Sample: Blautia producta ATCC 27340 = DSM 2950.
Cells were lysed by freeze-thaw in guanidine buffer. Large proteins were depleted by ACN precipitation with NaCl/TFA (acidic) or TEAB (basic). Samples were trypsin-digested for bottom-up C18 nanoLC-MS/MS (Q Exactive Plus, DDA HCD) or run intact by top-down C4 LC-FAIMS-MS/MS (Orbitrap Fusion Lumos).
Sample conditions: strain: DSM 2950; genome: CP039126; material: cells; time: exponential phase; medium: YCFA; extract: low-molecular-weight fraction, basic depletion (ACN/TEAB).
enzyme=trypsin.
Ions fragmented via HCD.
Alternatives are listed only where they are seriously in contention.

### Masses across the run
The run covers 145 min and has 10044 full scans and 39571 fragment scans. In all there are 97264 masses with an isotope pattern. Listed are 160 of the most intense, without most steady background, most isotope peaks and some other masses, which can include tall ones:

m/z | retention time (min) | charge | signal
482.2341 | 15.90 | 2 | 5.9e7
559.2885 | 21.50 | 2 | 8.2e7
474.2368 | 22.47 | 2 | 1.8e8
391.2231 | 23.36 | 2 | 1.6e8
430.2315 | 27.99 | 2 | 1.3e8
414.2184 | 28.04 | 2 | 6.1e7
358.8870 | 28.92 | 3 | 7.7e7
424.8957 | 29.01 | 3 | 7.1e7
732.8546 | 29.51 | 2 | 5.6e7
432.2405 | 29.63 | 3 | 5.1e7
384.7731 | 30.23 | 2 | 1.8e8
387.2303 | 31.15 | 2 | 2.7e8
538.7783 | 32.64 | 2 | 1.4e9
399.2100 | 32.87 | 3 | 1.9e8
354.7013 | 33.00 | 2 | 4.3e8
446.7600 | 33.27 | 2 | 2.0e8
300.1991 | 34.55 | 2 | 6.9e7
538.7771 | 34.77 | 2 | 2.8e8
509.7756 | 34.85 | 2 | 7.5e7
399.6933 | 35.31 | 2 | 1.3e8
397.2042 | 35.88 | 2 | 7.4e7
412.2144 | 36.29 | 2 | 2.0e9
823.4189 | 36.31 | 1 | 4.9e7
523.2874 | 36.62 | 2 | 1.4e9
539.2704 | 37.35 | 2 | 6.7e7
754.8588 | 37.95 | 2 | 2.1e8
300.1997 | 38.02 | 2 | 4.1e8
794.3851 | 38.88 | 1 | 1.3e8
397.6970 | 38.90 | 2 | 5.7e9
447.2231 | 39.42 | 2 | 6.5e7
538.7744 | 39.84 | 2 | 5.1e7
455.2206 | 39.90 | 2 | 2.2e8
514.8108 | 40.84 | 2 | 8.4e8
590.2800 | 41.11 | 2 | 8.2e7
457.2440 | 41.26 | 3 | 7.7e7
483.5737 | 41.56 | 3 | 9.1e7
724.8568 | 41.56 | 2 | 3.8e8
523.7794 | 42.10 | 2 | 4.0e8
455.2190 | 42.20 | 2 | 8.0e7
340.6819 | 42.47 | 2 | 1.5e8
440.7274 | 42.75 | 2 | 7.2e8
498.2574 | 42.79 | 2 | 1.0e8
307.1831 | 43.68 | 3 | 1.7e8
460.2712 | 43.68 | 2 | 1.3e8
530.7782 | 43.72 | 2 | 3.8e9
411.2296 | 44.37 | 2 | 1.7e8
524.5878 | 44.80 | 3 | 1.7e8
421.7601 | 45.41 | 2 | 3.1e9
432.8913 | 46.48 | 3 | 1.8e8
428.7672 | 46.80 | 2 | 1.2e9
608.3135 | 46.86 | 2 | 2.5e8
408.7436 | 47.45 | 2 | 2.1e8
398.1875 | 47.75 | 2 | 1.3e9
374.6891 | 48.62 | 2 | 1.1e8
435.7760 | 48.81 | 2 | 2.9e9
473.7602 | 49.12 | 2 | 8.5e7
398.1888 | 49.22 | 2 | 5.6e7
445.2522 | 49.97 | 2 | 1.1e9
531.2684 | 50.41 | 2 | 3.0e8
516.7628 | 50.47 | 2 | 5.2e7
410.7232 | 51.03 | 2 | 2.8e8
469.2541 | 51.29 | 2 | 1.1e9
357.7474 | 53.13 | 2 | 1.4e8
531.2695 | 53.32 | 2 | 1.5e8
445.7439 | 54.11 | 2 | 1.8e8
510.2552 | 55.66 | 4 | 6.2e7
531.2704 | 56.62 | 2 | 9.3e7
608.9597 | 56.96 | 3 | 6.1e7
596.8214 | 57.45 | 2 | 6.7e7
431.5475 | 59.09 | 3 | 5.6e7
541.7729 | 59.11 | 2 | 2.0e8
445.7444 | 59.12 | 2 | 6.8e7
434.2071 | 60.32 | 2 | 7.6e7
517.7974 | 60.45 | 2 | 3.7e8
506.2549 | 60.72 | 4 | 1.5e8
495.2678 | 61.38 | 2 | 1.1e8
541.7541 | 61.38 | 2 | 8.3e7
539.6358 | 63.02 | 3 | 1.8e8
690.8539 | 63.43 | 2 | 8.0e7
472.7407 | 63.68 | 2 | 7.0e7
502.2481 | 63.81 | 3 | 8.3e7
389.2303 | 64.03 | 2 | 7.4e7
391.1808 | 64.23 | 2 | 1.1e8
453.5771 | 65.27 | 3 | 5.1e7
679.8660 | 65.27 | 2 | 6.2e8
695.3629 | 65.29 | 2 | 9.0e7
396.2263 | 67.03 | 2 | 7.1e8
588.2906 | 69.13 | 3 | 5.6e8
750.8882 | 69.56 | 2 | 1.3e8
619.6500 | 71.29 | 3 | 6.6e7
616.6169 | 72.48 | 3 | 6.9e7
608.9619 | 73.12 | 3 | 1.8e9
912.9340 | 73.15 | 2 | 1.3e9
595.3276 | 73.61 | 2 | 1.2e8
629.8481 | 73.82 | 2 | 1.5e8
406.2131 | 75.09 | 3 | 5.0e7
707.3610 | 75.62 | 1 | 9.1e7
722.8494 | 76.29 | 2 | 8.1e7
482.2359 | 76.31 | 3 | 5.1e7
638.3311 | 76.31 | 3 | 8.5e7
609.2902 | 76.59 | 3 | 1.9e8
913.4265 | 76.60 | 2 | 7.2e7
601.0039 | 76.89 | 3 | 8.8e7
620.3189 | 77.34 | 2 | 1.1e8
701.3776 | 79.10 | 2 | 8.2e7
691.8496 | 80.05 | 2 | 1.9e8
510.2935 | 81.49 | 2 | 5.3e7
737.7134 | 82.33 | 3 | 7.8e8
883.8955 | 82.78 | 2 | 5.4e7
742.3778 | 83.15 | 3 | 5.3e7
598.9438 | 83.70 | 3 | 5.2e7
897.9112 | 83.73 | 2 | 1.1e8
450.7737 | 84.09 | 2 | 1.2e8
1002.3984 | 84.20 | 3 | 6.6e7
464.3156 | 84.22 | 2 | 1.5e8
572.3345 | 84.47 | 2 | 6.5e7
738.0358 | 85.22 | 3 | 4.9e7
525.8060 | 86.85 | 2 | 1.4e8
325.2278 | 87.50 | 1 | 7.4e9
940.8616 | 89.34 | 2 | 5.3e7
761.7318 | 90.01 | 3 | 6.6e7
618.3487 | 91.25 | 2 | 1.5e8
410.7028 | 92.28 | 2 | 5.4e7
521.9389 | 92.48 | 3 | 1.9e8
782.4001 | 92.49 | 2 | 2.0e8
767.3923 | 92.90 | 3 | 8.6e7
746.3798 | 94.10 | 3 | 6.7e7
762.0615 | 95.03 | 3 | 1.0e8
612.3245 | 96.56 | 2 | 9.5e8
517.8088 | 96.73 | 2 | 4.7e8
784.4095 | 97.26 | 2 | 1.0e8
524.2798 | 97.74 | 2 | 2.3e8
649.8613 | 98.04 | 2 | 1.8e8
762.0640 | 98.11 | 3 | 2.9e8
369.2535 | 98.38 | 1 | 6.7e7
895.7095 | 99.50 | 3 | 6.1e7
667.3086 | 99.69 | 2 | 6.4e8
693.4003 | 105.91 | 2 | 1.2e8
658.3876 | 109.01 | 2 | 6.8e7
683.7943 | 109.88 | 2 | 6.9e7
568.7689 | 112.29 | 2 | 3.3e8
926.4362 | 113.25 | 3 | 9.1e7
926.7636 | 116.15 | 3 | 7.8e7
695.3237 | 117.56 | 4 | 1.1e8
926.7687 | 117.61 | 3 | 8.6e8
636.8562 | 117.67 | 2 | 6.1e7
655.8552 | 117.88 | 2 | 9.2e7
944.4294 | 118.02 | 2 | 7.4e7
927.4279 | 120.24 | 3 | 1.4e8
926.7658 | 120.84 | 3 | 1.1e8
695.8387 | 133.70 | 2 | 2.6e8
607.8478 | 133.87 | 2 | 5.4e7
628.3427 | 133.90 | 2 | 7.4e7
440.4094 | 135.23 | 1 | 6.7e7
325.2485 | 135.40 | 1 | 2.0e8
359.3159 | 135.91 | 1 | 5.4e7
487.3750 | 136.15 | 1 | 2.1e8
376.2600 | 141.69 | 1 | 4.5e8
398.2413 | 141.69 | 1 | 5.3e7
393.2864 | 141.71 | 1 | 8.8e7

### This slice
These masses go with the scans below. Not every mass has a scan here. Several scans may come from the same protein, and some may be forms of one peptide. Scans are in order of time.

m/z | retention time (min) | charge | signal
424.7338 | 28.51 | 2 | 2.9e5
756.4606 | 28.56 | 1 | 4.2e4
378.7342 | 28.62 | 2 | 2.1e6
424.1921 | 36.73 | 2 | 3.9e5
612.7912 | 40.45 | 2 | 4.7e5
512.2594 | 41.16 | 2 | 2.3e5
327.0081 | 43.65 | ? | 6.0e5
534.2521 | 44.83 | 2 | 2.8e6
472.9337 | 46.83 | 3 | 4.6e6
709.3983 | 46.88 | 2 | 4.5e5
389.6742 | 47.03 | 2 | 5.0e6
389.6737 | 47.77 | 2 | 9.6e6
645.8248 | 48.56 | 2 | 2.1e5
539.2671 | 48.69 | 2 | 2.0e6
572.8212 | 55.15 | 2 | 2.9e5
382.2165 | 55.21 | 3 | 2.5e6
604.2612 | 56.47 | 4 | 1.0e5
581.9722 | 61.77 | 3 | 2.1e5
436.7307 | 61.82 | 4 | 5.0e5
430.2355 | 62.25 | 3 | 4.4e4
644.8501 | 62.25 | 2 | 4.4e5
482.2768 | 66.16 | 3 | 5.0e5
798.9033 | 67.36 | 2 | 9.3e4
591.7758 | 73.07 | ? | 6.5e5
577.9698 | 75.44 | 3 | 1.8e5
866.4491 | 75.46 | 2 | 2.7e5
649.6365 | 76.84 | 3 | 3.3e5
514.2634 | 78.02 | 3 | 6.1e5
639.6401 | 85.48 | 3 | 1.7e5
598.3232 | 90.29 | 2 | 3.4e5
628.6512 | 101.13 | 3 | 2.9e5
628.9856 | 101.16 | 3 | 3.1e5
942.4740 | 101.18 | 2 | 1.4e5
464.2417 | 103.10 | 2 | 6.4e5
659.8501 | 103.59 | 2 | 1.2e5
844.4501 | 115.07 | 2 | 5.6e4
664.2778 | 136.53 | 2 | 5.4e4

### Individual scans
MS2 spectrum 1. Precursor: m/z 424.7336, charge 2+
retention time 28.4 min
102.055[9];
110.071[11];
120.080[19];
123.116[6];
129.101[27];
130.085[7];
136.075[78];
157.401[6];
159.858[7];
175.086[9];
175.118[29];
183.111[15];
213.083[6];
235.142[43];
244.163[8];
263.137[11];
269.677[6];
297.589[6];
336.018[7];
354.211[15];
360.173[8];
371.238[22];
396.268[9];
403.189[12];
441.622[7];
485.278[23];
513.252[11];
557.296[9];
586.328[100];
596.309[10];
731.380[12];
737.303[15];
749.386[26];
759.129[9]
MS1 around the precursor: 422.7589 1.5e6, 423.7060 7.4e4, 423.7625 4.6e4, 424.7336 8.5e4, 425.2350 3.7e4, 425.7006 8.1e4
Match: VYTNPVR
P(correct): 0.99
Other possibilities: none
From: 4Fe-4S dicluster domain-containing protein (GXM18_23370, A0ABX6JDA3)
Peak assignments: 175.118 is y1, 371.238 is y3, 485.278 is y4, 586.328 is y5, 749.386 is y6, 263.137 is b2, 354.211 is y3-NH3, 731.380 is y6-H2O, 235.142 is a2, 136.075 is immonium Y

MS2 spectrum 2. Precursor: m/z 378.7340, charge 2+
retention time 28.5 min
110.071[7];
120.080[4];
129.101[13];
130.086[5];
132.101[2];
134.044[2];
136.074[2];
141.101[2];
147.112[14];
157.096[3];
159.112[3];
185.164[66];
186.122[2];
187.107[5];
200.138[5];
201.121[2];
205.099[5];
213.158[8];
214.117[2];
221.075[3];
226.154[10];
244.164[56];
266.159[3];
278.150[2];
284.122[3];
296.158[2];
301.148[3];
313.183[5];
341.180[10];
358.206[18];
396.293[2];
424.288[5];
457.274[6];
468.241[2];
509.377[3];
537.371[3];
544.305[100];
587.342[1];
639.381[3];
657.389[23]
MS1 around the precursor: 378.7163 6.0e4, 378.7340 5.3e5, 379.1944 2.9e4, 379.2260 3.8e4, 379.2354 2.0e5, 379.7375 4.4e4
Match: VISVNPK
P(correct): 0.99
Other possibilities: none
From: Large ribosomal subunit protein uL24 (rplX, A0ABX6JFQ8)
Peak assignments: 147.112 is y1, 244.164 is y2, 358.206 is y3, 457.274 is y4, 544.305 is y5, 657.389 is y6, 213.158 is b2, 129.101 is y1-H2O, 130.086 is y1-NH3, 226.154 is y2-H2O, 341.180 is y3-NH3, 639.381 is y6-H2O, 185.164 is a2, 159.112 is int(SV-CO), 186.122 is int(VN-CO), 187.107 is int(SV), 201.121 is int(IS), 214.117 is int(VN), 301.148 is int(SVN)

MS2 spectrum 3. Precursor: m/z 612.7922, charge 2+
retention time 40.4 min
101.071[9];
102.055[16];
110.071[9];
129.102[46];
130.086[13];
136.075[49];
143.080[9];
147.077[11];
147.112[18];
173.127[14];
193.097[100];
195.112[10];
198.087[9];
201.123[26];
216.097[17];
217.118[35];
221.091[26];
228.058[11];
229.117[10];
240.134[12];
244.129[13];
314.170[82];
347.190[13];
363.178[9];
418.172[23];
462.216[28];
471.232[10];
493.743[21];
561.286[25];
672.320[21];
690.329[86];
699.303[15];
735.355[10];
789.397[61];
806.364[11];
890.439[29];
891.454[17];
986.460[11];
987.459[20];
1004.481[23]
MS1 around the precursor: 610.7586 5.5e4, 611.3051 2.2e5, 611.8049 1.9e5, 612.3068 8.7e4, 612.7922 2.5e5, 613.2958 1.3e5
Match: GYNTVEVDAEK
P(correct): 0.99
Other possibilities: none
From: 4Fe-4S dicluster domain-containing protein (GXM18_23370, A0ABX6JDA3)
Peak assignments: 147.112 is y1, 347.190 is y3, 462.216 is y4, 561.286 is y5, 690.329 is y6, 789.397 is y7, 890.439 is y8, 1004.481 is y9, 221.091 is b2, 129.102 is y1-H2O, 130.086 is y1-NH3, 672.320 is y6-H2O, 987.459 is y9-NH3, 493.743 is y9-H2O 2+, 418.172 is b4-H2O, 193.097 is a2, 173.127 is int(TV-CO), 198.087 is int(NT-H2O), 201.123 is int(TV), 216.097 is int(NT), 229.117 is int(VE), 102.055 is immonium E, 136.075 is immonium Y

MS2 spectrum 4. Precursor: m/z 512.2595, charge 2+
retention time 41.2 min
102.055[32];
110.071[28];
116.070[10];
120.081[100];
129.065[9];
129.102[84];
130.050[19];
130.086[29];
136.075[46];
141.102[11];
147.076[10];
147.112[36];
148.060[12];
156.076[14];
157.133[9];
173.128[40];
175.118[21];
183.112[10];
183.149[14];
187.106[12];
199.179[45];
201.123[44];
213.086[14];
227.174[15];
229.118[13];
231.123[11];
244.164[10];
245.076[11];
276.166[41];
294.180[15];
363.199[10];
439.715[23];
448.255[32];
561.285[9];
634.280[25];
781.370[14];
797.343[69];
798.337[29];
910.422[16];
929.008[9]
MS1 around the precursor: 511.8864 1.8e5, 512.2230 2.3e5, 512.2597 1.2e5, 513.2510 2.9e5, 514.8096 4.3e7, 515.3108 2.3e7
Match: LLYENDTR
P(correct): 0.85
Other possibilities: none
From: Phenylalanine--tRNA ligase alpha subunit (pheS, A0ABX6J499)
Peak assignments: 175.118 is y1, 276.166 is y2, 634.280 is y5, 797.343 is y6, 910.422 is y7, 227.174 is b2, 199.179 is a2, 102.055 is immonium E, 136.075 is immonium Y

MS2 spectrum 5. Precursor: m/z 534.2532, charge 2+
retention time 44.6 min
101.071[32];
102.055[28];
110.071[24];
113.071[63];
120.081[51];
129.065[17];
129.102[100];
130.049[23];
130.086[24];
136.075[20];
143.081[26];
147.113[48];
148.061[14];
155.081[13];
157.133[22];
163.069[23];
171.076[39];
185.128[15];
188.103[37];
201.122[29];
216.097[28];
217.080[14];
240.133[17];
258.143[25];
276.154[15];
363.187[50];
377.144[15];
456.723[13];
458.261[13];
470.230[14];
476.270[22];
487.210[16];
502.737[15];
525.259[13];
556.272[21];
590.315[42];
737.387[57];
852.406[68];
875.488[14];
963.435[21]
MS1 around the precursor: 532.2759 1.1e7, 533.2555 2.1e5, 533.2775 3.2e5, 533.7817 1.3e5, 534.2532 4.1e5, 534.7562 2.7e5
Match: NTDFNLSEK
P(correct): 0.99
Other possibilities: none
From: Carboxyl transferase (GXM18_01745, A0ABX6J658)
Peak assignments: 147.113 is y1, 276.154 is y2, 363.187 is y3, 476.270 is y4, 590.315 is y5, 737.387 is y6, 852.406 is y7, 216.097 is b2, 129.102 is y1-H2O, 130.086 is y1-NH3, 258.143 is y2-H2O, 458.261 is y4-H2O, 188.103 is a2, 201.122 is int(LS), 217.080 is int(TD), 377.144 is int(DFN), 102.055 is immonium E, 120.081 is immonium F

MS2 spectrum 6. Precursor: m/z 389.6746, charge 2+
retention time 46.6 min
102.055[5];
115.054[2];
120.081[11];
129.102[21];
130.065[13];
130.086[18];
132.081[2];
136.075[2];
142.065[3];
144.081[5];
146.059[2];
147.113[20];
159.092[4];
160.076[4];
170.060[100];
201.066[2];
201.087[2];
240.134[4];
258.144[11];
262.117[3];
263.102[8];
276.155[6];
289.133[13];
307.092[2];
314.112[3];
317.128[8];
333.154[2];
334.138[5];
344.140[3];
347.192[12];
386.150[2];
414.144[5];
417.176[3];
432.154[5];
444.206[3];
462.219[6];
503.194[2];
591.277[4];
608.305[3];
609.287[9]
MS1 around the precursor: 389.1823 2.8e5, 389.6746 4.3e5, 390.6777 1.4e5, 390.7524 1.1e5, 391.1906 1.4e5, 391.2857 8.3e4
Match: EGNMAEK
P(correct): 0.95
Other possibilities: none
From: PadR family transcriptional regulator (GXM18_19855, A0ABX6JBP6)
Peak assignments: 147.113 is y1, 276.155 is y2, 347.192 is y3, 432.154 is b4, 503.194 is b5, 129.102 is y1-H2O, 130.086 is y1-NH3, 258.144 is y2-H2O, 414.144 is b4-H2O, 102.055 is a1, 317.128 is int(NMA)

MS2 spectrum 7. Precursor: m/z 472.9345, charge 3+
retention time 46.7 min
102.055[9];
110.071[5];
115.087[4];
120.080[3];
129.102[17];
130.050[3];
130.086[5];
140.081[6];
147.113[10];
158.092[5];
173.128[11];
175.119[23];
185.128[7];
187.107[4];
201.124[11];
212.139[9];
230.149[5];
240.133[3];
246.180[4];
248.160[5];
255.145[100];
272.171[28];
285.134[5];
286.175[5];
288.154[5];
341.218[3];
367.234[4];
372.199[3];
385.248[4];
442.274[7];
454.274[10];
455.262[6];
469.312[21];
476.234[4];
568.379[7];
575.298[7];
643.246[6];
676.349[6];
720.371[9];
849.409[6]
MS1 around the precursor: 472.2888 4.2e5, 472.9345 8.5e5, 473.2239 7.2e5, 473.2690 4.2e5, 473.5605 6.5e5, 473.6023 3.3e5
Match: KGAVLVEGANMVTK
P(correct): 0.90
Other possibilities: none
From: Large ribosomal subunit protein uL24 (rplX, A0ABX6JFQ8)
Peak assignments: 147.113 is y1, 248.160 is y2, 720.371 is y7, 849.409 is y8, 469.312 is b5, 568.379 is b6, 129.102 is y1-H2O, 130.086 is y1-NH3, 230.149 is y2-H2O, 240.133 is b3-NH3, 120.080 is b3-H2O 2+, 102.055 is immonium E

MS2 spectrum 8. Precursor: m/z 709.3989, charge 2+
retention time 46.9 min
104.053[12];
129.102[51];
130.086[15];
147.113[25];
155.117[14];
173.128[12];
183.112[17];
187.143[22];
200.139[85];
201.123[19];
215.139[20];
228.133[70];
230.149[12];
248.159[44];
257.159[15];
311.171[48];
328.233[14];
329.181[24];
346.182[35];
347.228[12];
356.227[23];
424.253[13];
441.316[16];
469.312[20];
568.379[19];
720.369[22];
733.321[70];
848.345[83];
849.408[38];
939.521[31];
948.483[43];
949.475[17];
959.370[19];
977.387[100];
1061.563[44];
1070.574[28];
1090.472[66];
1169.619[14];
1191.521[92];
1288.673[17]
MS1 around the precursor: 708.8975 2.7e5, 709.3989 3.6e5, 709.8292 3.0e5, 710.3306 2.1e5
Match: KGAVLVEGANMVTK via the M+1 peak
P(correct): 0.99
Other possibilities: none
From: Large ribosomal subunit protein uL24 (rplX, A0ABX6JFQ8)
Peak assignments: 147.113 is y1, 248.159 is y2, 347.228 is y3, 720.369 is y7, 849.408 is y8, 948.483 is y9, 1061.563 is y10, 257.159 is b3, 356.227 is b4, 469.312 is b5, 568.379 is b6, 939.521 is b10, 129.102 is y1-H2O, 130.086 is y1-NH3, 230.149 is y2-H2O, 328.233 is a4, 441.316 is a5, 228.133 is int(GAV), 104.053 is immonium M

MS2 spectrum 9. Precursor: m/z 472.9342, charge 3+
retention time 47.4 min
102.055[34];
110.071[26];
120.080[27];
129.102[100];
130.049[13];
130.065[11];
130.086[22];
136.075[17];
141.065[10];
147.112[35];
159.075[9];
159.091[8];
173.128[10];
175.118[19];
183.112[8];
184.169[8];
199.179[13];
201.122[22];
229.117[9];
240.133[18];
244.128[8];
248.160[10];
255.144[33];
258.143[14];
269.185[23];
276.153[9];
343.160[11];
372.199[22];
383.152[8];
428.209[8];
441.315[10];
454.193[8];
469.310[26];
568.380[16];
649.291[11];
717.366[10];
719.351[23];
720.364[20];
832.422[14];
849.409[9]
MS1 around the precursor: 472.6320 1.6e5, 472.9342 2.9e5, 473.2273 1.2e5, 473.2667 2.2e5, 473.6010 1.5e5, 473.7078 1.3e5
Same precursor as scan 7. Shared peaks include scan 7's b5, b6, y1, y2, y7 and y8.
Match: KGAVLVEGANMVTK
P(correct): 0.90
Other possibilities: none
From: Large ribosomal subunit protein uL24 (rplX, A0ABX6JFQ8)
Peak assignments: 147.112 is y1, 248.160 is y2, 720.364 is y7, 849.409 is y8, 469.310 is b5, 568.380 is b6, 129.102 is y1-H2O, 130.086 is y1-NH3, 240.133 is b3-NH3, 120.080 is b3-H2O 2+, 441.315 is a5, 102.055 is immonium E

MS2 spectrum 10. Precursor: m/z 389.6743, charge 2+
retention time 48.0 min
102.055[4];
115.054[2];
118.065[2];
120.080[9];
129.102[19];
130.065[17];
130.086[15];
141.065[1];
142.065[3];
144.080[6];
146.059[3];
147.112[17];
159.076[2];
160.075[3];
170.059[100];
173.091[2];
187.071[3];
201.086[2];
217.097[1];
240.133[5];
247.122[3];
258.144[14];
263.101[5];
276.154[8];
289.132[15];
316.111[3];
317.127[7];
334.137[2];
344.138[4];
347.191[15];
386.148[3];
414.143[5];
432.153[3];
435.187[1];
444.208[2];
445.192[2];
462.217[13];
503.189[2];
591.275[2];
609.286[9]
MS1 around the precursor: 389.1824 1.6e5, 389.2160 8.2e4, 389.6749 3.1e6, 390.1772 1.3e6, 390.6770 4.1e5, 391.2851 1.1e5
Same precursor as scan 6. The peaks in common include scan 6's b4, b5, y1, y2 and y3.
Match: EGNMAEK
P(correct): 0.98
Other possibilities: none
From: PadR family transcriptional regulator (GXM18_19855, A0ABX6JBP6)
Peak assignments: 147.112 is y1, 276.154 is y2, 347.191 is y3, 187.071 is b2, 432.153 is b4, 503.189 is b5, 129.102 is y1-H2O, 130.086 is y1-NH3, 258.144 is y2-H2O, 414.143 is b4-H2O, 102.055 is a1, 159.076 is a2, 317.127 is int(NMA)

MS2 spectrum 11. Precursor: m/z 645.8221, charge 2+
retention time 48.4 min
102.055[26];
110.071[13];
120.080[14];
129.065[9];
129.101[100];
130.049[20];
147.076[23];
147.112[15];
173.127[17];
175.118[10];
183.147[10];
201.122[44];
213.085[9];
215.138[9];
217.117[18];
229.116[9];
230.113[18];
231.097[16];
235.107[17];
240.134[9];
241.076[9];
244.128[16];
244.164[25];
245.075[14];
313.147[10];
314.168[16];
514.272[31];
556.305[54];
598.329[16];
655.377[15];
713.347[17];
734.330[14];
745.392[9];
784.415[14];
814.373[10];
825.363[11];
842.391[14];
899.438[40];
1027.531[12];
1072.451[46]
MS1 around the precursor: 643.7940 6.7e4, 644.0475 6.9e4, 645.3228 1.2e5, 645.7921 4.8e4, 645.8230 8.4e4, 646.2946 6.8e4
Match: DFKDEVPGASPK via the M+1 peak
P(correct): 0.99
Other possibilities: none
From: S-ribosylhomocysteine lyase (luxS, A0ABX6JGU2)
Peak assignments: 147.112 is y1, 244.164 is y2, 556.305 is y6, 655.377 is y7, 784.415 is y8, 899.438 is y9, 1027.531 is y10, 514.272 is y10 2+, 734.330 is b6, 129.101 is y1-H2O, 314.168 is y3-NH3, 235.107 is a2, 313.147 is int(PGAS), 102.055 is immonium E, 120.080 is immonium F

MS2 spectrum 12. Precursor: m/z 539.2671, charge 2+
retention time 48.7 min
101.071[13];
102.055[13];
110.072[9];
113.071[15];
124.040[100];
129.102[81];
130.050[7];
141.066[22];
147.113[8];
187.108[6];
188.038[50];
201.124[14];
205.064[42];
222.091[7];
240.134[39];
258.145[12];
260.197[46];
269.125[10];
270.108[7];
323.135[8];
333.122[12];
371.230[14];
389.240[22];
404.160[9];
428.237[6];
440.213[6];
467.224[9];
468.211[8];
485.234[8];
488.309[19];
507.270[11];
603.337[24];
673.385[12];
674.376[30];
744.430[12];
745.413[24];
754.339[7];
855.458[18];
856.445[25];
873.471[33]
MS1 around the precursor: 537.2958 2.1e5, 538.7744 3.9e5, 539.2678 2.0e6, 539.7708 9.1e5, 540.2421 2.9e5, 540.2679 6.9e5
Match: QQM[Oxidation]REELK
P(correct): 0.40
Other possibilities: none
From: ABC transporter ATP-binding protein (GXM18_00320, A0ABX6JK97), if the peptide is right
Peak assignments: 147.113 is y1, 260.197 is y2, 389.240 is y3, 404.160 is b3, 129.102 is y1-H2O, 371.230 is y3-H2O, 101.071 is a1, 507.270 is precursor-CH4SO 2+, 102.055 is immonium E

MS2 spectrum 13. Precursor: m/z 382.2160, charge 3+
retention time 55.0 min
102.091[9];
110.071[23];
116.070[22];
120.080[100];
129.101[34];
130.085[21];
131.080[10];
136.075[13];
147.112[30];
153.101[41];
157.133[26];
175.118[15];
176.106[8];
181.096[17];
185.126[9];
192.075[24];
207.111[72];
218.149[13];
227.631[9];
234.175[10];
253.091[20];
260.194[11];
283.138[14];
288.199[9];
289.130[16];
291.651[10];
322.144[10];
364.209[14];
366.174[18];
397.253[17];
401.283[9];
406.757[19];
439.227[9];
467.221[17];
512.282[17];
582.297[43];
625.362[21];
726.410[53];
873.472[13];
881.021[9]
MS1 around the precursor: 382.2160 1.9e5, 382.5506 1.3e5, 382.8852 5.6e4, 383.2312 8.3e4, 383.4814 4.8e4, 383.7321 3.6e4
Match: IASFTIDHIK
P(correct): 0.99
Other possibilities: none
From: S-ribosylhomocysteine lyase (luxS, A0ABX6JGU2)
Peak assignments: 147.112 is y1, 260.194 is y2, 397.253 is y3, 512.282 is y4, 625.362 is y5, 726.410 is y6, 873.472 is y7, 185.126 is b2, 129.101 is y1-H2O, 130.085 is y1-NH3, 157.133 is a2, 366.174 is int(IDH), 467.221 is int(TIDH), 110.071 is immonium H, 120.080 is immonium F

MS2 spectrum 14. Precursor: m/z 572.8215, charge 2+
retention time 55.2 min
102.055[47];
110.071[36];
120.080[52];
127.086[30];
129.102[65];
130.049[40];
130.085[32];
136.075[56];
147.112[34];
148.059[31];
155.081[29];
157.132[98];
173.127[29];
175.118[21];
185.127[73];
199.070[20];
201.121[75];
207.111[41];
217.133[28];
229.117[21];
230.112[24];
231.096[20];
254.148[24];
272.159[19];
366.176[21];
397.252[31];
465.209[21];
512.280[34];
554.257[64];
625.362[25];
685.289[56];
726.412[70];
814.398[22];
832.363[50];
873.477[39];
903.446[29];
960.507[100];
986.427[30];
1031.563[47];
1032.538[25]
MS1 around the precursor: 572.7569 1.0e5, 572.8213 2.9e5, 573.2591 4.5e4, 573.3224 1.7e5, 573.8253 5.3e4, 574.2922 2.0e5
Same neutral mass as scan 13, at another charge and at about the same time. Shared peaks include scan 13's b2, y1, y3, y4, y5, y6 and y7.
Match: IASFTIDHIK
P(correct): 0.99
Other possibilities: none
From: S-ribosylhomocysteine lyase (luxS, A0ABX6JGU2)
Peak assignments: 147.112 is y1, 397.252 is y3, 512.280 is y4, 625.362 is y5, 726.412 is y6, 873.477 is y7, 960.507 is y8, 185.127 is b2, 272.159 is b3, 129.102 is y1-H2O, 130.085 is y1-NH3, 254.148 is b3-H2O, 157.132 is a2, 201.121 is int(ID-CO), 229.117 is int(ID), 366.176 is int(IDH), 110.071 is immonium H, 120.080 is immonium F

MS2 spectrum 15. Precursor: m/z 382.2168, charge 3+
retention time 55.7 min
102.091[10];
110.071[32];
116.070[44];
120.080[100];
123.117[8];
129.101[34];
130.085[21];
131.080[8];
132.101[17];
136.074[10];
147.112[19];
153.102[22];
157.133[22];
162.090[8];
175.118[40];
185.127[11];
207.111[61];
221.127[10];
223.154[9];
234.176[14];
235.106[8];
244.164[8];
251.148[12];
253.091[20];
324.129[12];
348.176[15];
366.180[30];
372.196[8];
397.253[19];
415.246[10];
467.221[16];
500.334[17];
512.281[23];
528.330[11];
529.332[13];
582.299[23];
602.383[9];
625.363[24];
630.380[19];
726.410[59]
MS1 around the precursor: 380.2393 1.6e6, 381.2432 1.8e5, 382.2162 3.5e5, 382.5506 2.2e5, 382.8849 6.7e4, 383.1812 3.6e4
The same neutral mass as scan 14, in a different charge state. Shared peaks include scan 14's b2, y1, y3, y4, y5 and y6.
Match: IASFTIDHIK
P(correct): 0.99
Other possibilities: none
From: S-ribosylhomocysteine lyase (luxS, A0ABX6JGU2)
Peak assignments: 147.112 is y1, 397.253 is y3, 512.281 is y4, 625.363 is y5, 726.410 is y6, 185.127 is b2, 129.101 is y1-H2O, 130.085 is y1-NH3, 157.133 is a2, 244.164 is a3, 467.221 is int(TIDH), 110.071 is immonium H, 120.080 is immonium F

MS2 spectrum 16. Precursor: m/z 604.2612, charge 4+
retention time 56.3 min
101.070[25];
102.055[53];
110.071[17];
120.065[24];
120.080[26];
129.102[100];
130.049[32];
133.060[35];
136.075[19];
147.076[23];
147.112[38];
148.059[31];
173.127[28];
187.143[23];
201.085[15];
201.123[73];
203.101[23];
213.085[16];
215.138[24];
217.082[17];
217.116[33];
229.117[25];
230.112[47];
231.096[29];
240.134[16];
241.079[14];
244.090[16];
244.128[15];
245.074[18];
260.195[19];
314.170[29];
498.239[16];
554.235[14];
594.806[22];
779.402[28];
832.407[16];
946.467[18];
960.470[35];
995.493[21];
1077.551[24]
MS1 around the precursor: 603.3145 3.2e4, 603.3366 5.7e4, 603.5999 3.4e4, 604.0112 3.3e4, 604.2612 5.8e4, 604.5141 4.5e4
Match: unassigned

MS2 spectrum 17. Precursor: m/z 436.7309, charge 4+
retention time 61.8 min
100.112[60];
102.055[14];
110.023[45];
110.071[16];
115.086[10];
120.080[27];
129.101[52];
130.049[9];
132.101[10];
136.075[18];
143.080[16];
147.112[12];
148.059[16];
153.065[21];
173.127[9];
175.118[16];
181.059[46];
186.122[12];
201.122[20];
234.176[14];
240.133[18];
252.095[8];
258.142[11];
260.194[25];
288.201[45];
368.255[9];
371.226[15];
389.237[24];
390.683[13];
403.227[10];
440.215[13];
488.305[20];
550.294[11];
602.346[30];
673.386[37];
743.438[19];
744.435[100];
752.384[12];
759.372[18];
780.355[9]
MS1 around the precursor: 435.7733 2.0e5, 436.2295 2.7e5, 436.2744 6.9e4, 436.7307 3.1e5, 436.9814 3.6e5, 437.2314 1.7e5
Match: KDHVGNEVITTFDIR
P(correct): 0.99
Other possibilities: none
From: S-ribosylhomocysteine lyase (luxS, A0ABX6JGU2)
Peak assignments: 175.118 is y1, 288.201 is y2, 403.227 is y3, 550.294 is y4, 752.384 is y6, 780.355 is b7, 390.683 is b7 2+, 440.215 is b8 2+, 102.055 is immonium E, 110.071 is immonium H, 120.080 is immonium F

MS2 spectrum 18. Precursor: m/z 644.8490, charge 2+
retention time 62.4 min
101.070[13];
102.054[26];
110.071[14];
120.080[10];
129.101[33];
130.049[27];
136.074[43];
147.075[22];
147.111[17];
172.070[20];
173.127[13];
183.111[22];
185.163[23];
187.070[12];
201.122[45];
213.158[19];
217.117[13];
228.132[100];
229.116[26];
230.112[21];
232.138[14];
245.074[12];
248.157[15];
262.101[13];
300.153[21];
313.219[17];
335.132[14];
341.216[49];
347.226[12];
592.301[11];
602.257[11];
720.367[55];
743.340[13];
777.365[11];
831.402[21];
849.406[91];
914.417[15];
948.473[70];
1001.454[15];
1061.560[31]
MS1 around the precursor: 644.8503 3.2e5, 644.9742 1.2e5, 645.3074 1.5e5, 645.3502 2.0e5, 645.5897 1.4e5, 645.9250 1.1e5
Compared with scan 9, this peptide measures about 128.10 Da lighter. The peaks in common include that scan's y1, y2, y7 and y8. Moved by the same mass: that scan's b5 to 341.216 (b4 here).
Match: GAVLVEGANMVTK
P(correct): 0.99
Other possibilities: none
From: Large ribosomal subunit protein uL24 (rplX, A0ABX6JFQ8)
Peak assignments: 147.111 is y1, 248.157 is y2, 347.226 is y3, 720.367 is y7, 849.406 is y8, 948.473 is y9, 1061.560 is y10, 228.132 is b3, 341.216 is b4, 129.101 is y1-H2O, 831.402 is y8-H2O, 101.070 is a2, 313.219 is a4, 173.127 is int(VT-CO), 183.111 is int(VT-H2O), 185.163 is int(VL-CO), 187.070 is int(EG), 201.122 is int(VT), 213.158 is int(VL), 229.116 is int(VE), 102.054 is immonium E

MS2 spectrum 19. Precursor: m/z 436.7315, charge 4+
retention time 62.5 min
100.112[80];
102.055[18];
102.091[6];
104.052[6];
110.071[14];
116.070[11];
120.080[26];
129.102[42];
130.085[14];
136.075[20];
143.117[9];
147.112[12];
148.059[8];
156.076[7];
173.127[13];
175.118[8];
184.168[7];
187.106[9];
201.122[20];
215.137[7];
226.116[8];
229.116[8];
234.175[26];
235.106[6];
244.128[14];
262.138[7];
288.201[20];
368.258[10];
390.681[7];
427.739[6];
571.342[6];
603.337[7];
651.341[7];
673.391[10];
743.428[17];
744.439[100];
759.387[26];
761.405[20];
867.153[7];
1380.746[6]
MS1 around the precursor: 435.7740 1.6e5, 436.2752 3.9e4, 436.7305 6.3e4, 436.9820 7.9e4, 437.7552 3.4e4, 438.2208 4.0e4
The same precursor as scan 17. Recurring here: that scan's b7 2+, y1 and y2.
Match: KDHVGNEVITTFDIR
P(correct): 0.90
Other possibilities: none
From: S-ribosylhomocysteine lyase (luxS, A0ABX6JGU2)
Peak assignments: 175.118 is y1, 288.201 is y2, 651.341 is y5, 244.128 is b2, 390.681 is b7 2+, 226.116 is b2-H2O, 102.055 is immonium E, 110.071 is immonium H, 120.080 is immonium F

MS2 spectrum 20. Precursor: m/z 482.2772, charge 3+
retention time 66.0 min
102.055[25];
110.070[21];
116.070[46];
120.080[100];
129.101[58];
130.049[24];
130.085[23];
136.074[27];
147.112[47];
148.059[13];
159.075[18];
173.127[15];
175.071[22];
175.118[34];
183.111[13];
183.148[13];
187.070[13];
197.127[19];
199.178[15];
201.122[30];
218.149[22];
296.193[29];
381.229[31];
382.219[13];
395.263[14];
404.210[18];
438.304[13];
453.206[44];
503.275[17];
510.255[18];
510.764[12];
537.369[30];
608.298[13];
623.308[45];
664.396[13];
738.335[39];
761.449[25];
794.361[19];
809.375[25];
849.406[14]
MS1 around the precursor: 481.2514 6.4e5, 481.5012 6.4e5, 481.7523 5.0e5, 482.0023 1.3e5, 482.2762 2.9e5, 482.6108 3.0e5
Match: KIPVVVADGIYDR
P(correct): 0.99
Other possibilities: none
From: Probable nitronate monooxygenase (GXM18_27760, A0ABX6JJR4)
Peak assignments: 175.118 is y1, 453.206 is y3, 623.308 is y5, 738.335 is y6, 809.375 is y7, 438.304 is b4, 537.369 is b5, 296.193 is int(PVV), 395.263 is int(PVVV), 136.074 is immonium Y

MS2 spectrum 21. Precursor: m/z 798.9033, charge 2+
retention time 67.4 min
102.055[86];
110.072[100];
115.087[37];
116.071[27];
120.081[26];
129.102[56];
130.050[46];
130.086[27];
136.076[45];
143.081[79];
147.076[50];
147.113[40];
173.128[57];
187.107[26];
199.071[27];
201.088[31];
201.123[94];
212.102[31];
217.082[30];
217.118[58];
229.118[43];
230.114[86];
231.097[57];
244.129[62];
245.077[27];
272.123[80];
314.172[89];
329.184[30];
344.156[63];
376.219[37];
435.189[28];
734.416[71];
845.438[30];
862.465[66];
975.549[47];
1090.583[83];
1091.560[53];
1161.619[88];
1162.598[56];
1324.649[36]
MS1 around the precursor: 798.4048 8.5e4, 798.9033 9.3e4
Match: AAEYADLQSSALSAAK via the M+1 peak
P(correct): 0.99
Other possibilities: none
From: Carboxyl transferase (GXM18_01745, A0ABX6J658)
Peak assignments: 147.113 is y1, 376.219 is y4, 734.416 is y8, 862.465 is y9, 975.549 is y10, 1090.583 is y11, 1161.619 is y12, 1324.649 is y13, 143.081 is b2, 272.123 is b3, 435.189 is b4, 129.102 is y1-H2O, 130.086 is y1-NH3, 201.123 is y2-NH3, 845.438 is y9-NH3, 115.087 is a2, 244.129 is a3, 201.088 is int(AE), 212.102 is int(SAA-H2O), 229.118 is int(DL), 230.114 is int(SAA), 329.184 is int(LQS), 102.055 is immonium E, 136.076 is immonium Y

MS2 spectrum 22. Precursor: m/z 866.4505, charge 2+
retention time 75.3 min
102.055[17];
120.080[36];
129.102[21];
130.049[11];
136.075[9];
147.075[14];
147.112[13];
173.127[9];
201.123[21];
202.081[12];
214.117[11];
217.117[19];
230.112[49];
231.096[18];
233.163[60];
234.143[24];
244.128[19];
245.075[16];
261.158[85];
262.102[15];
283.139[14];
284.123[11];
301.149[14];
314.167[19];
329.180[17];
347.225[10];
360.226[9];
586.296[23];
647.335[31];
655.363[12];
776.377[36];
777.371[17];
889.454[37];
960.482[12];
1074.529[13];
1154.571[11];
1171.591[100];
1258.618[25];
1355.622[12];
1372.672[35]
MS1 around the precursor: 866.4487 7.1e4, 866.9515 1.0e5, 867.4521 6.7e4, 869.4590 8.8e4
Match: LFVNSPNALEGNEISK
P(correct): 0.99
Other possibilities: none
From: Carboxyl transferase (GXM18_01745, A0ABX6J658)
Peak assignments: 147.112 is y1, 234.143 is y2, 347.225 is y3, 647.335 is y6, 776.377 is y7, 889.454 is y8, 960.482 is y9, 1074.529 is y10, 1171.591 is y11, 586.296 is y11 2+, 1258.618 is y12, 1372.672 is y13, 261.158 is b2, 360.226 is b3, 129.102 is y1-H2O, 217.117 is y2-NH3, 1154.571 is y11-NH3, 1355.622 is y13-NH3, 233.163 is a2, 173.127 is int(IS-CO), 201.123 is int(IS), 202.081 is int(NS), 214.117 is int(VN), 283.139 is int(PNA), 301.149 is int(VNS), 314.167 is int(ALE), 102.055 is immonium E, 120.080 is immonium F

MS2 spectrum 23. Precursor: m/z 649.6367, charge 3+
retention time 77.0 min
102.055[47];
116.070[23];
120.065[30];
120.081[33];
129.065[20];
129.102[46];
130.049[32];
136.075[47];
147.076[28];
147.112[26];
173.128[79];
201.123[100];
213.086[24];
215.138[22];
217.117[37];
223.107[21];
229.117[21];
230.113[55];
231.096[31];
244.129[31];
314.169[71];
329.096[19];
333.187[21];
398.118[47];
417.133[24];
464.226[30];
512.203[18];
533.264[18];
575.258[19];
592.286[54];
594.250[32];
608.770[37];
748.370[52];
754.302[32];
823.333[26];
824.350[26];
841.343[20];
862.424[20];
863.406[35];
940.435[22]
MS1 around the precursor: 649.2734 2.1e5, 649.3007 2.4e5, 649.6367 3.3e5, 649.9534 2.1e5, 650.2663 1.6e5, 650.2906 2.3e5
Match: ADMDHALSLGADGVQMGTR via the M+2 peak
P(correct): 0.90
Other possibilities: none
From: Probable nitronate monooxygenase (GXM18_27760, A0ABX6JJR4)
Peak assignments: 333.187 is y3, 464.226 is y4, 592.286 is y5, 748.370 is y7, 863.406 is y8, 841.343 is b8, 575.258 is y5-NH3, 823.333 is b8-H2O

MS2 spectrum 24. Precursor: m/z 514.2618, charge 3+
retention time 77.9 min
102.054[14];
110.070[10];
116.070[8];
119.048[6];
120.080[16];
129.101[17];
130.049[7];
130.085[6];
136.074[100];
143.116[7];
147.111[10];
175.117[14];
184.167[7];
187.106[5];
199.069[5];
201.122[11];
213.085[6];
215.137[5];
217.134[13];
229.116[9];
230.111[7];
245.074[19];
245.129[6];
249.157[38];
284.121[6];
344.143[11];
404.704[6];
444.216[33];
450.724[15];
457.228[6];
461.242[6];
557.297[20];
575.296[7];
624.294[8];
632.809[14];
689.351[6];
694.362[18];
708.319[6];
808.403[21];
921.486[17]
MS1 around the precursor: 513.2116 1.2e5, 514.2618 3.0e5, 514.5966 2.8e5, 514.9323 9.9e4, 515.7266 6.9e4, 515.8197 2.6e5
Match: YLDEVLNHIGPDR
P(correct): 0.99
Other possibilities: none
From: S-ribosylhomocysteine lyase (luxS, A0ABX6JGU2)
Peak assignments: 175.117 is y1, 444.216 is y4, 557.297 is y5, 694.362 is y6, 808.403 is y7, 404.704 is y7 2+, 921.486 is y8, 461.242 is y8 2+, 575.296 is y10 2+, 632.809 is y11 2+, 689.351 is y12 2+, 624.294 is y11-NH3 2+, 249.157 is a2, 201.122 is int(LD-CO), 213.085 is int(PD), 229.116 is int(LD), 245.074 is int(DE), 344.143 is int(DEV), 457.228 is int(LDEV), 102.054 is immonium E, 110.070 is immonium H, 136.074 is immonium Y

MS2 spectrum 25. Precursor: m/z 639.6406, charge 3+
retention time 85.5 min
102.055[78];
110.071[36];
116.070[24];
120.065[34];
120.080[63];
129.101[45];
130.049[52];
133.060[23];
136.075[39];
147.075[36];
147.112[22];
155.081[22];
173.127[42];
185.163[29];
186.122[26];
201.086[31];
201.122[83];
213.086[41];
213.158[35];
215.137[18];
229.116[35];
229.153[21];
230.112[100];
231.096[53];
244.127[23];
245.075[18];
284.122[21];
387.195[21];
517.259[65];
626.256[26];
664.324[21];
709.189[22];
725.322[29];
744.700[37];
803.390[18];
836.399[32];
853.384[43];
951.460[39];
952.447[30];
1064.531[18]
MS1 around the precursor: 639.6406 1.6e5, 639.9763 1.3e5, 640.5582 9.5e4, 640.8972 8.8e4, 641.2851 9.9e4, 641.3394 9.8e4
Match: DMIHEVQVEATFPDGTK
P(correct): 0.99
Other possibilities: none
From: Urease subunit gamma (ureA, A0ABX6J7Y0)
Peak assignments: 147.112 is y1, 517.259 is y5, 664.324 is y6, 836.399 is y8, 626.256 is b5, 725.322 is b6, 853.384 is b7, 952.447 is b8, 129.101 is y1-H2O, 116.070 is y2-NH3 2+, 102.055 is immonium E, 110.071 is immonium H, 120.080 is immonium F

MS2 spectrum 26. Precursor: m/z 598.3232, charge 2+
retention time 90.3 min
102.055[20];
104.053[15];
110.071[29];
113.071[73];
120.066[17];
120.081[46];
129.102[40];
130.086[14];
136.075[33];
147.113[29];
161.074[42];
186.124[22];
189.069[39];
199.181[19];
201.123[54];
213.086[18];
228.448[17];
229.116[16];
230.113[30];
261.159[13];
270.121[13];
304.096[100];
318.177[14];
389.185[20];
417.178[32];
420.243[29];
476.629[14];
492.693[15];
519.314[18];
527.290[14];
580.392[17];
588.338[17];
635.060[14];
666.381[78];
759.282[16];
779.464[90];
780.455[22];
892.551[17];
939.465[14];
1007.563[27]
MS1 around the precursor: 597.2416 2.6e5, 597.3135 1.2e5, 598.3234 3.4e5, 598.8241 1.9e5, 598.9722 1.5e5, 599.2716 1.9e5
Match: GMDIIFVTTAK
P(correct): 0.99
Other possibilities: none
From: Large ribosomal subunit protein uL5 (rplE, A0ABX6JE48)
Peak assignments: 147.113 is y1, 420.243 is y4, 519.314 is y5, 666.381 is y6, 779.464 is y7, 892.551 is y8, 1007.563 is y9, 189.069 is b2, 304.096 is b3, 417.178 is b4, 129.102 is y1-H2O, 130.086 is y1-NH3, 201.123 is y2-NH3, 161.074 is a2, 389.185 is a4, 229.116 is int(DI), 261.159 is int(IF), 104.053 is immonium M, 120.081 is immonium F

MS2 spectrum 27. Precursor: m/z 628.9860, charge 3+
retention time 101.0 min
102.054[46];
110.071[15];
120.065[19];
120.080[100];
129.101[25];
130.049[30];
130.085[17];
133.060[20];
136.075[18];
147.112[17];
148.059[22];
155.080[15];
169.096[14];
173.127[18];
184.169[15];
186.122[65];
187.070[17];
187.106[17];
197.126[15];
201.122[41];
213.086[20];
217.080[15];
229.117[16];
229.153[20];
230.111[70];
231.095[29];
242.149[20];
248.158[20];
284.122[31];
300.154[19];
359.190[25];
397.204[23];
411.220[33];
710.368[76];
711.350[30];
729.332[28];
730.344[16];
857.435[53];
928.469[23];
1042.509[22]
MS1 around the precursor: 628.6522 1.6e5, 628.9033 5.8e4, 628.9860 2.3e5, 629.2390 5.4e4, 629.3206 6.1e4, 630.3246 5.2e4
Match: LQEATDALNAFGEIYTK via the M+1 peak
P(correct): 0.99
Other possibilities: none
From: Carboxyl transferase (GXM18_01745, A0ABX6J658)
Peak assignments: 147.112 is y1, 248.158 is y2, 411.220 is y3, 710.368 is y6, 857.435 is y7, 928.469 is y8, 1042.509 is y9, 242.149 is b2, 729.332 is b7, 129.101 is y1-H2O, 130.085 is y1-NH3, 300.154 is int(DAL), 102.054 is immonium E, 120.080 is immonium F, 136.075 is immonium Y

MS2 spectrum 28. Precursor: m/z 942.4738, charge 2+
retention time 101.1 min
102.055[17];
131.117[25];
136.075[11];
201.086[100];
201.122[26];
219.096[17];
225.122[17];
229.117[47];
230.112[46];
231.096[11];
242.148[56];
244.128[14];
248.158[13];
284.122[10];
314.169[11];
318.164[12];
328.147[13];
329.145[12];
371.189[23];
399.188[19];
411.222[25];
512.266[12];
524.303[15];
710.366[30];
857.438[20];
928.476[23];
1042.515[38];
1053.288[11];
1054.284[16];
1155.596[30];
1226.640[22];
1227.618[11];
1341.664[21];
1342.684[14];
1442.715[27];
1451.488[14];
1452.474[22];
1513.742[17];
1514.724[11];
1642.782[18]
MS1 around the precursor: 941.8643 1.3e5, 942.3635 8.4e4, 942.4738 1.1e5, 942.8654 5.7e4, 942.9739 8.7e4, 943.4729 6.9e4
Match: LQEATDALNAFGEIYTK
P(correct): 0.99
Other possibilities: none
From: Carboxyl transferase (GXM18_01745, A0ABX6J658)
Peak assignments: 248.158 is y2, 411.222 is y3, 524.303 is y4, 710.366 is y6, 857.438 is y7, 928.476 is y8, 1042.515 is y9, 1155.596 is y10, 1226.640 is y11, 1341.664 is y12, 1442.715 is y13, 1513.742 is y14, 1642.782 is y15, 242.148 is b2, 371.189 is b3, 225.122 is b2-NH3, 201.086 is int(EA), 329.145 is int(QEA), 102.055 is immonium E, 136.075 is immonium Y

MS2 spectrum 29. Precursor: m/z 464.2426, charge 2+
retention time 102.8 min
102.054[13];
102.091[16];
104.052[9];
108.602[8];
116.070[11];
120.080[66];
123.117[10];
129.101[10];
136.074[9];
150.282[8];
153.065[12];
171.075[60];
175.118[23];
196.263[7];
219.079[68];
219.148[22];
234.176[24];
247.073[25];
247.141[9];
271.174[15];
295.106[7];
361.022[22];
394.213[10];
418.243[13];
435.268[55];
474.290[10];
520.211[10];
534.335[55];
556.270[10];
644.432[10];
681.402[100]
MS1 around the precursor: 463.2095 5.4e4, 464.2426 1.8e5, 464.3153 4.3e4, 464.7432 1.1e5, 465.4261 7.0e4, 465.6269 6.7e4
Match: DMFVFIR
P(correct): 0.80
Other possibilities: none
From: S-ribosylhomocysteine lyase (luxS, A0ABX6JGU2), if the peptide is right
Peak assignments: 175.118 is y1, 435.268 is y3, 534.335 is y4, 681.402 is y5, 247.073 is b2, 271.174 is y2-NH3, 418.243 is y3-NH3, 219.079 is a2, 219.148 is int(FV-CO), 247.141 is int(FV), 394.213 is int(FVF), 104.052 is immonium M, 120.080 is immonium F

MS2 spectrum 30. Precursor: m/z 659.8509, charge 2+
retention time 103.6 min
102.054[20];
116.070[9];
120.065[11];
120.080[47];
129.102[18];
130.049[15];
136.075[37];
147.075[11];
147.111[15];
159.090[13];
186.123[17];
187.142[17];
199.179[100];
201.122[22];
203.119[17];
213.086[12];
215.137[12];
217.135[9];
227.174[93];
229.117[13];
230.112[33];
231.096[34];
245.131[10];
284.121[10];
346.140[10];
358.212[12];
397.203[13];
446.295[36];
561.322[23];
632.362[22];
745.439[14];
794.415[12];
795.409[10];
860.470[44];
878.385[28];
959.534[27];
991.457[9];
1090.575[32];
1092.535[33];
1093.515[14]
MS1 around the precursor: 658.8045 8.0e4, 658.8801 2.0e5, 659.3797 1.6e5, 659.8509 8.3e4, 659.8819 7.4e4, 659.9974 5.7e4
Match: LLTIDDVMDGVK
P(correct): 0.90
Other possibilities: none
From: Urease subunit gamma (ureA, A0ABX6J7Y0)
Peak assignments: 147.111 is y1, 878.385 is y8, 1092.535 is y10, 227.174 is b2, 129.102 is y1-H2O, 199.179 is a2

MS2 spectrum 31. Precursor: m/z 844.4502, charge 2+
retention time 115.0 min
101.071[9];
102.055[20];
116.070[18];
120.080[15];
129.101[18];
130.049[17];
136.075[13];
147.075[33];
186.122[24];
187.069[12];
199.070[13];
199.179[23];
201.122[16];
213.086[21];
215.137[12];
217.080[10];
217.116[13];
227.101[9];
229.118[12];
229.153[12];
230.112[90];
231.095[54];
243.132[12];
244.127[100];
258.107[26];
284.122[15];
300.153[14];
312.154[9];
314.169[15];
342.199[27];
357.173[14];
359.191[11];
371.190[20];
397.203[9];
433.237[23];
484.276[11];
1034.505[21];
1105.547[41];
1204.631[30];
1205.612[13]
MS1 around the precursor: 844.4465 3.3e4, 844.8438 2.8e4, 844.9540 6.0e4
Match: LLDAAVADMELITGQK
P(correct): 0.90
Other possibilities: none
From: Large ribosomal subunit protein uL5 (rplE, A0ABX6JE48)
Peak assignments: 433.237 is y4, 1034.505 is y9, 1105.547 is y10, 1204.631 is y11, 342.199 is b3, 484.276 is b5, 129.101 is y1-H2O, 199.179 is a2, 258.107 is int(DAA), 300.153 is int(LDA), 357.173 is int(DAAV), 371.190 is int(LDAA), 101.071 is immonium Q, 102.055 is immonium E

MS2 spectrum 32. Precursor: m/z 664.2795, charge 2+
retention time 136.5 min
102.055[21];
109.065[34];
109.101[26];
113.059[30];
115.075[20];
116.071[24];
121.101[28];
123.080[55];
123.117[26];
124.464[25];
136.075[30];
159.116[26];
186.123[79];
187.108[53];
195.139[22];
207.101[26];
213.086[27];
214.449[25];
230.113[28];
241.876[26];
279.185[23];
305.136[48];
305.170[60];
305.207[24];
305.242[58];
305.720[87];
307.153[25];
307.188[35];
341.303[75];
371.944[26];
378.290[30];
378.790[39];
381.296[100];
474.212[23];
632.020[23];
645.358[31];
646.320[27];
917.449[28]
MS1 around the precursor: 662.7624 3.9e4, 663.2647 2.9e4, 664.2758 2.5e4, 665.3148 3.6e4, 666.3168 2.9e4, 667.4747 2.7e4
Match: unidentified

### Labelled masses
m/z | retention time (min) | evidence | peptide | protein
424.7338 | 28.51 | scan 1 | VYTNPVR | 4Fe-4S dicluster domain-containing protein (A0ABX6JDA3)
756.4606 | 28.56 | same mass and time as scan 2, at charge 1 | VISVNPK | rplX
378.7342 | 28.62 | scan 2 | VISVNPK | rplX
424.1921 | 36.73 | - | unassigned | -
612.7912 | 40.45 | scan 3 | GYNTVEVDAEK | 4Fe-4S dicluster domain-containing protein (A0ABX6JDA3)
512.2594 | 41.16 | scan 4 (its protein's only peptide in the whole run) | LLYENDTR | pheS (rests on one peptide)
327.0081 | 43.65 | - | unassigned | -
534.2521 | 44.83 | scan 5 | NTDFNLSEK | Carboxyl transferase (A0ABX6J658)
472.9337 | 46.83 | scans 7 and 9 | KGAVLVEGANMVTK | rplX
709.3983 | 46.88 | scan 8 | KGAVLVEGANMVTK via the M+1 peak | rplX
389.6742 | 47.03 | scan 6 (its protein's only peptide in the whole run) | EGNMAEK | PadR family transcriptional regulator (A0ABX6JBP6) (rests on one peptide)
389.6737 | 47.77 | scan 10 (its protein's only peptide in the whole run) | EGNMAEK | PadR family transcriptional regulator (A0ABX6JBP6) (rests on one peptide)
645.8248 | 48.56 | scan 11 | DFKDEVPGASPK via the M+1 peak | luxS
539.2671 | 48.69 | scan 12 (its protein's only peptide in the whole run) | QQM[Oxidation]REELK (only a guess) | ABC transporter ATP-binding protein (A0ABX6JK97), if the peptide is right (rests on one peptide)
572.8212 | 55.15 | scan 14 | IASFTIDHIK | luxS
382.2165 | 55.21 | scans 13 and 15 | IASFTIDHIK | luxS
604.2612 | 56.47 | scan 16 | unassigned | -
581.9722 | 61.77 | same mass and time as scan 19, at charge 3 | KDHVGNEVITTFDIR | luxS
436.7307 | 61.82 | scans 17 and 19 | KDHVGNEVITTFDIR | luxS
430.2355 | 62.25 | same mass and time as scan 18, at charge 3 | GAVLVEGANMVTK | rplX
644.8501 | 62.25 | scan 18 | GAVLVEGANMVTK | rplX
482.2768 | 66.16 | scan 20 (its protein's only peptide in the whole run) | KIPVVVADGIYDR | Probable nitronate monooxygenase (A0ABX6JJR4) (rests on one peptide)
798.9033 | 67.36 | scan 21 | AAEYADLQSSALSAAK via the M+1 peak | Carboxyl transferase (A0ABX6J658)
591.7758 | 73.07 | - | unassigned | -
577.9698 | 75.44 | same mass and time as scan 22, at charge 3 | LFVNSPNALEGNEISK | Carboxyl transferase (A0ABX6J658)
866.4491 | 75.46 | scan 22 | LFVNSPNALEGNEISK | Carboxyl transferase (A0ABX6J658)
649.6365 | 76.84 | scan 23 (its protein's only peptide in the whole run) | ADMDHALSLGADGVQMGTR via the M+2 peak | Probable nitronate monooxygenase (A0ABX6JJR4) (rests on one peptide)
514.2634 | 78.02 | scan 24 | YLDEVLNHIGPDR | luxS
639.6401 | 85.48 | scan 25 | DMIHEVQVEATFPDGTK | ureA
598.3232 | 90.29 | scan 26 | GMDIIFVTTAK | rplE
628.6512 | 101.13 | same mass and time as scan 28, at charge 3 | LQEATDALNAFGEIYTK | Carboxyl transferase (A0ABX6J658)
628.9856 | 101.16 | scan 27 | LQEATDALNAFGEIYTK via the M+1 peak | Carboxyl transferase (A0ABX6J658)
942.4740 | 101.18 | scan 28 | LQEATDALNAFGEIYTK | Carboxyl transferase (A0ABX6J658)
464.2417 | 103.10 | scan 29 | DMFVFIR (uncertain) | luxS, if the peptide is right
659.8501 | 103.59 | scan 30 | LLTIDDVMDGVK | ureA
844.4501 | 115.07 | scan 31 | LLDAAVADMELITGQK | rplE
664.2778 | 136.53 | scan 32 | unassigned | -

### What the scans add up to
- Scans 1 and 3: 2 peptides of 4Fe-4S dicluster domain-containing protein (GXM18_23370, A0ABX6JDA3). These scans cover residues 6-12 and 38-48 of its 67 residues.
- Scans 2, 7, 8, 9 and 18: 3 peptides of Large ribosomal subunit protein uL24 (rplX, A0ABX6JFQ8). These scans cover residues 26-46 of its 103 residues.
- Scans 5, 21, 22, 27 and 28: 4 peptides of Carboxyl transferase (GXM18_01745, A0ABX6J658). These scans cover residues 33-41, 107-123, 164-179 and 424-439 of its 478 residues.
- Scans 11, 13, 14, 15, 17, 19 and 24: 4 peptides of S-ribosylhomocysteine lyase (luxS, A0ABX6JGU2). These scans cover residues 4-13, 23-37, 111-122 and 142-154 of its 159 residues. Scan 29 may belong here too.
- Scans 20 and 23: 2 peptides of Probable nitronate monooxygenase (GXM18_27760, A0ABX6JJR4). These scans cover residues 205-236 of its 349 residues.
- Scans 25 and 30: 2 peptides of Urease subunit gamma (ureA, A0ABX6J7Y0). These scans cover residues 63-91 of its 100 residues.
- Scans 26 and 31: 2 peptides of Large ribosomal subunit protein uL5 (rplE, A0ABX6JE48). These scans cover residues 49-64 and 151-161 of its 179 residues.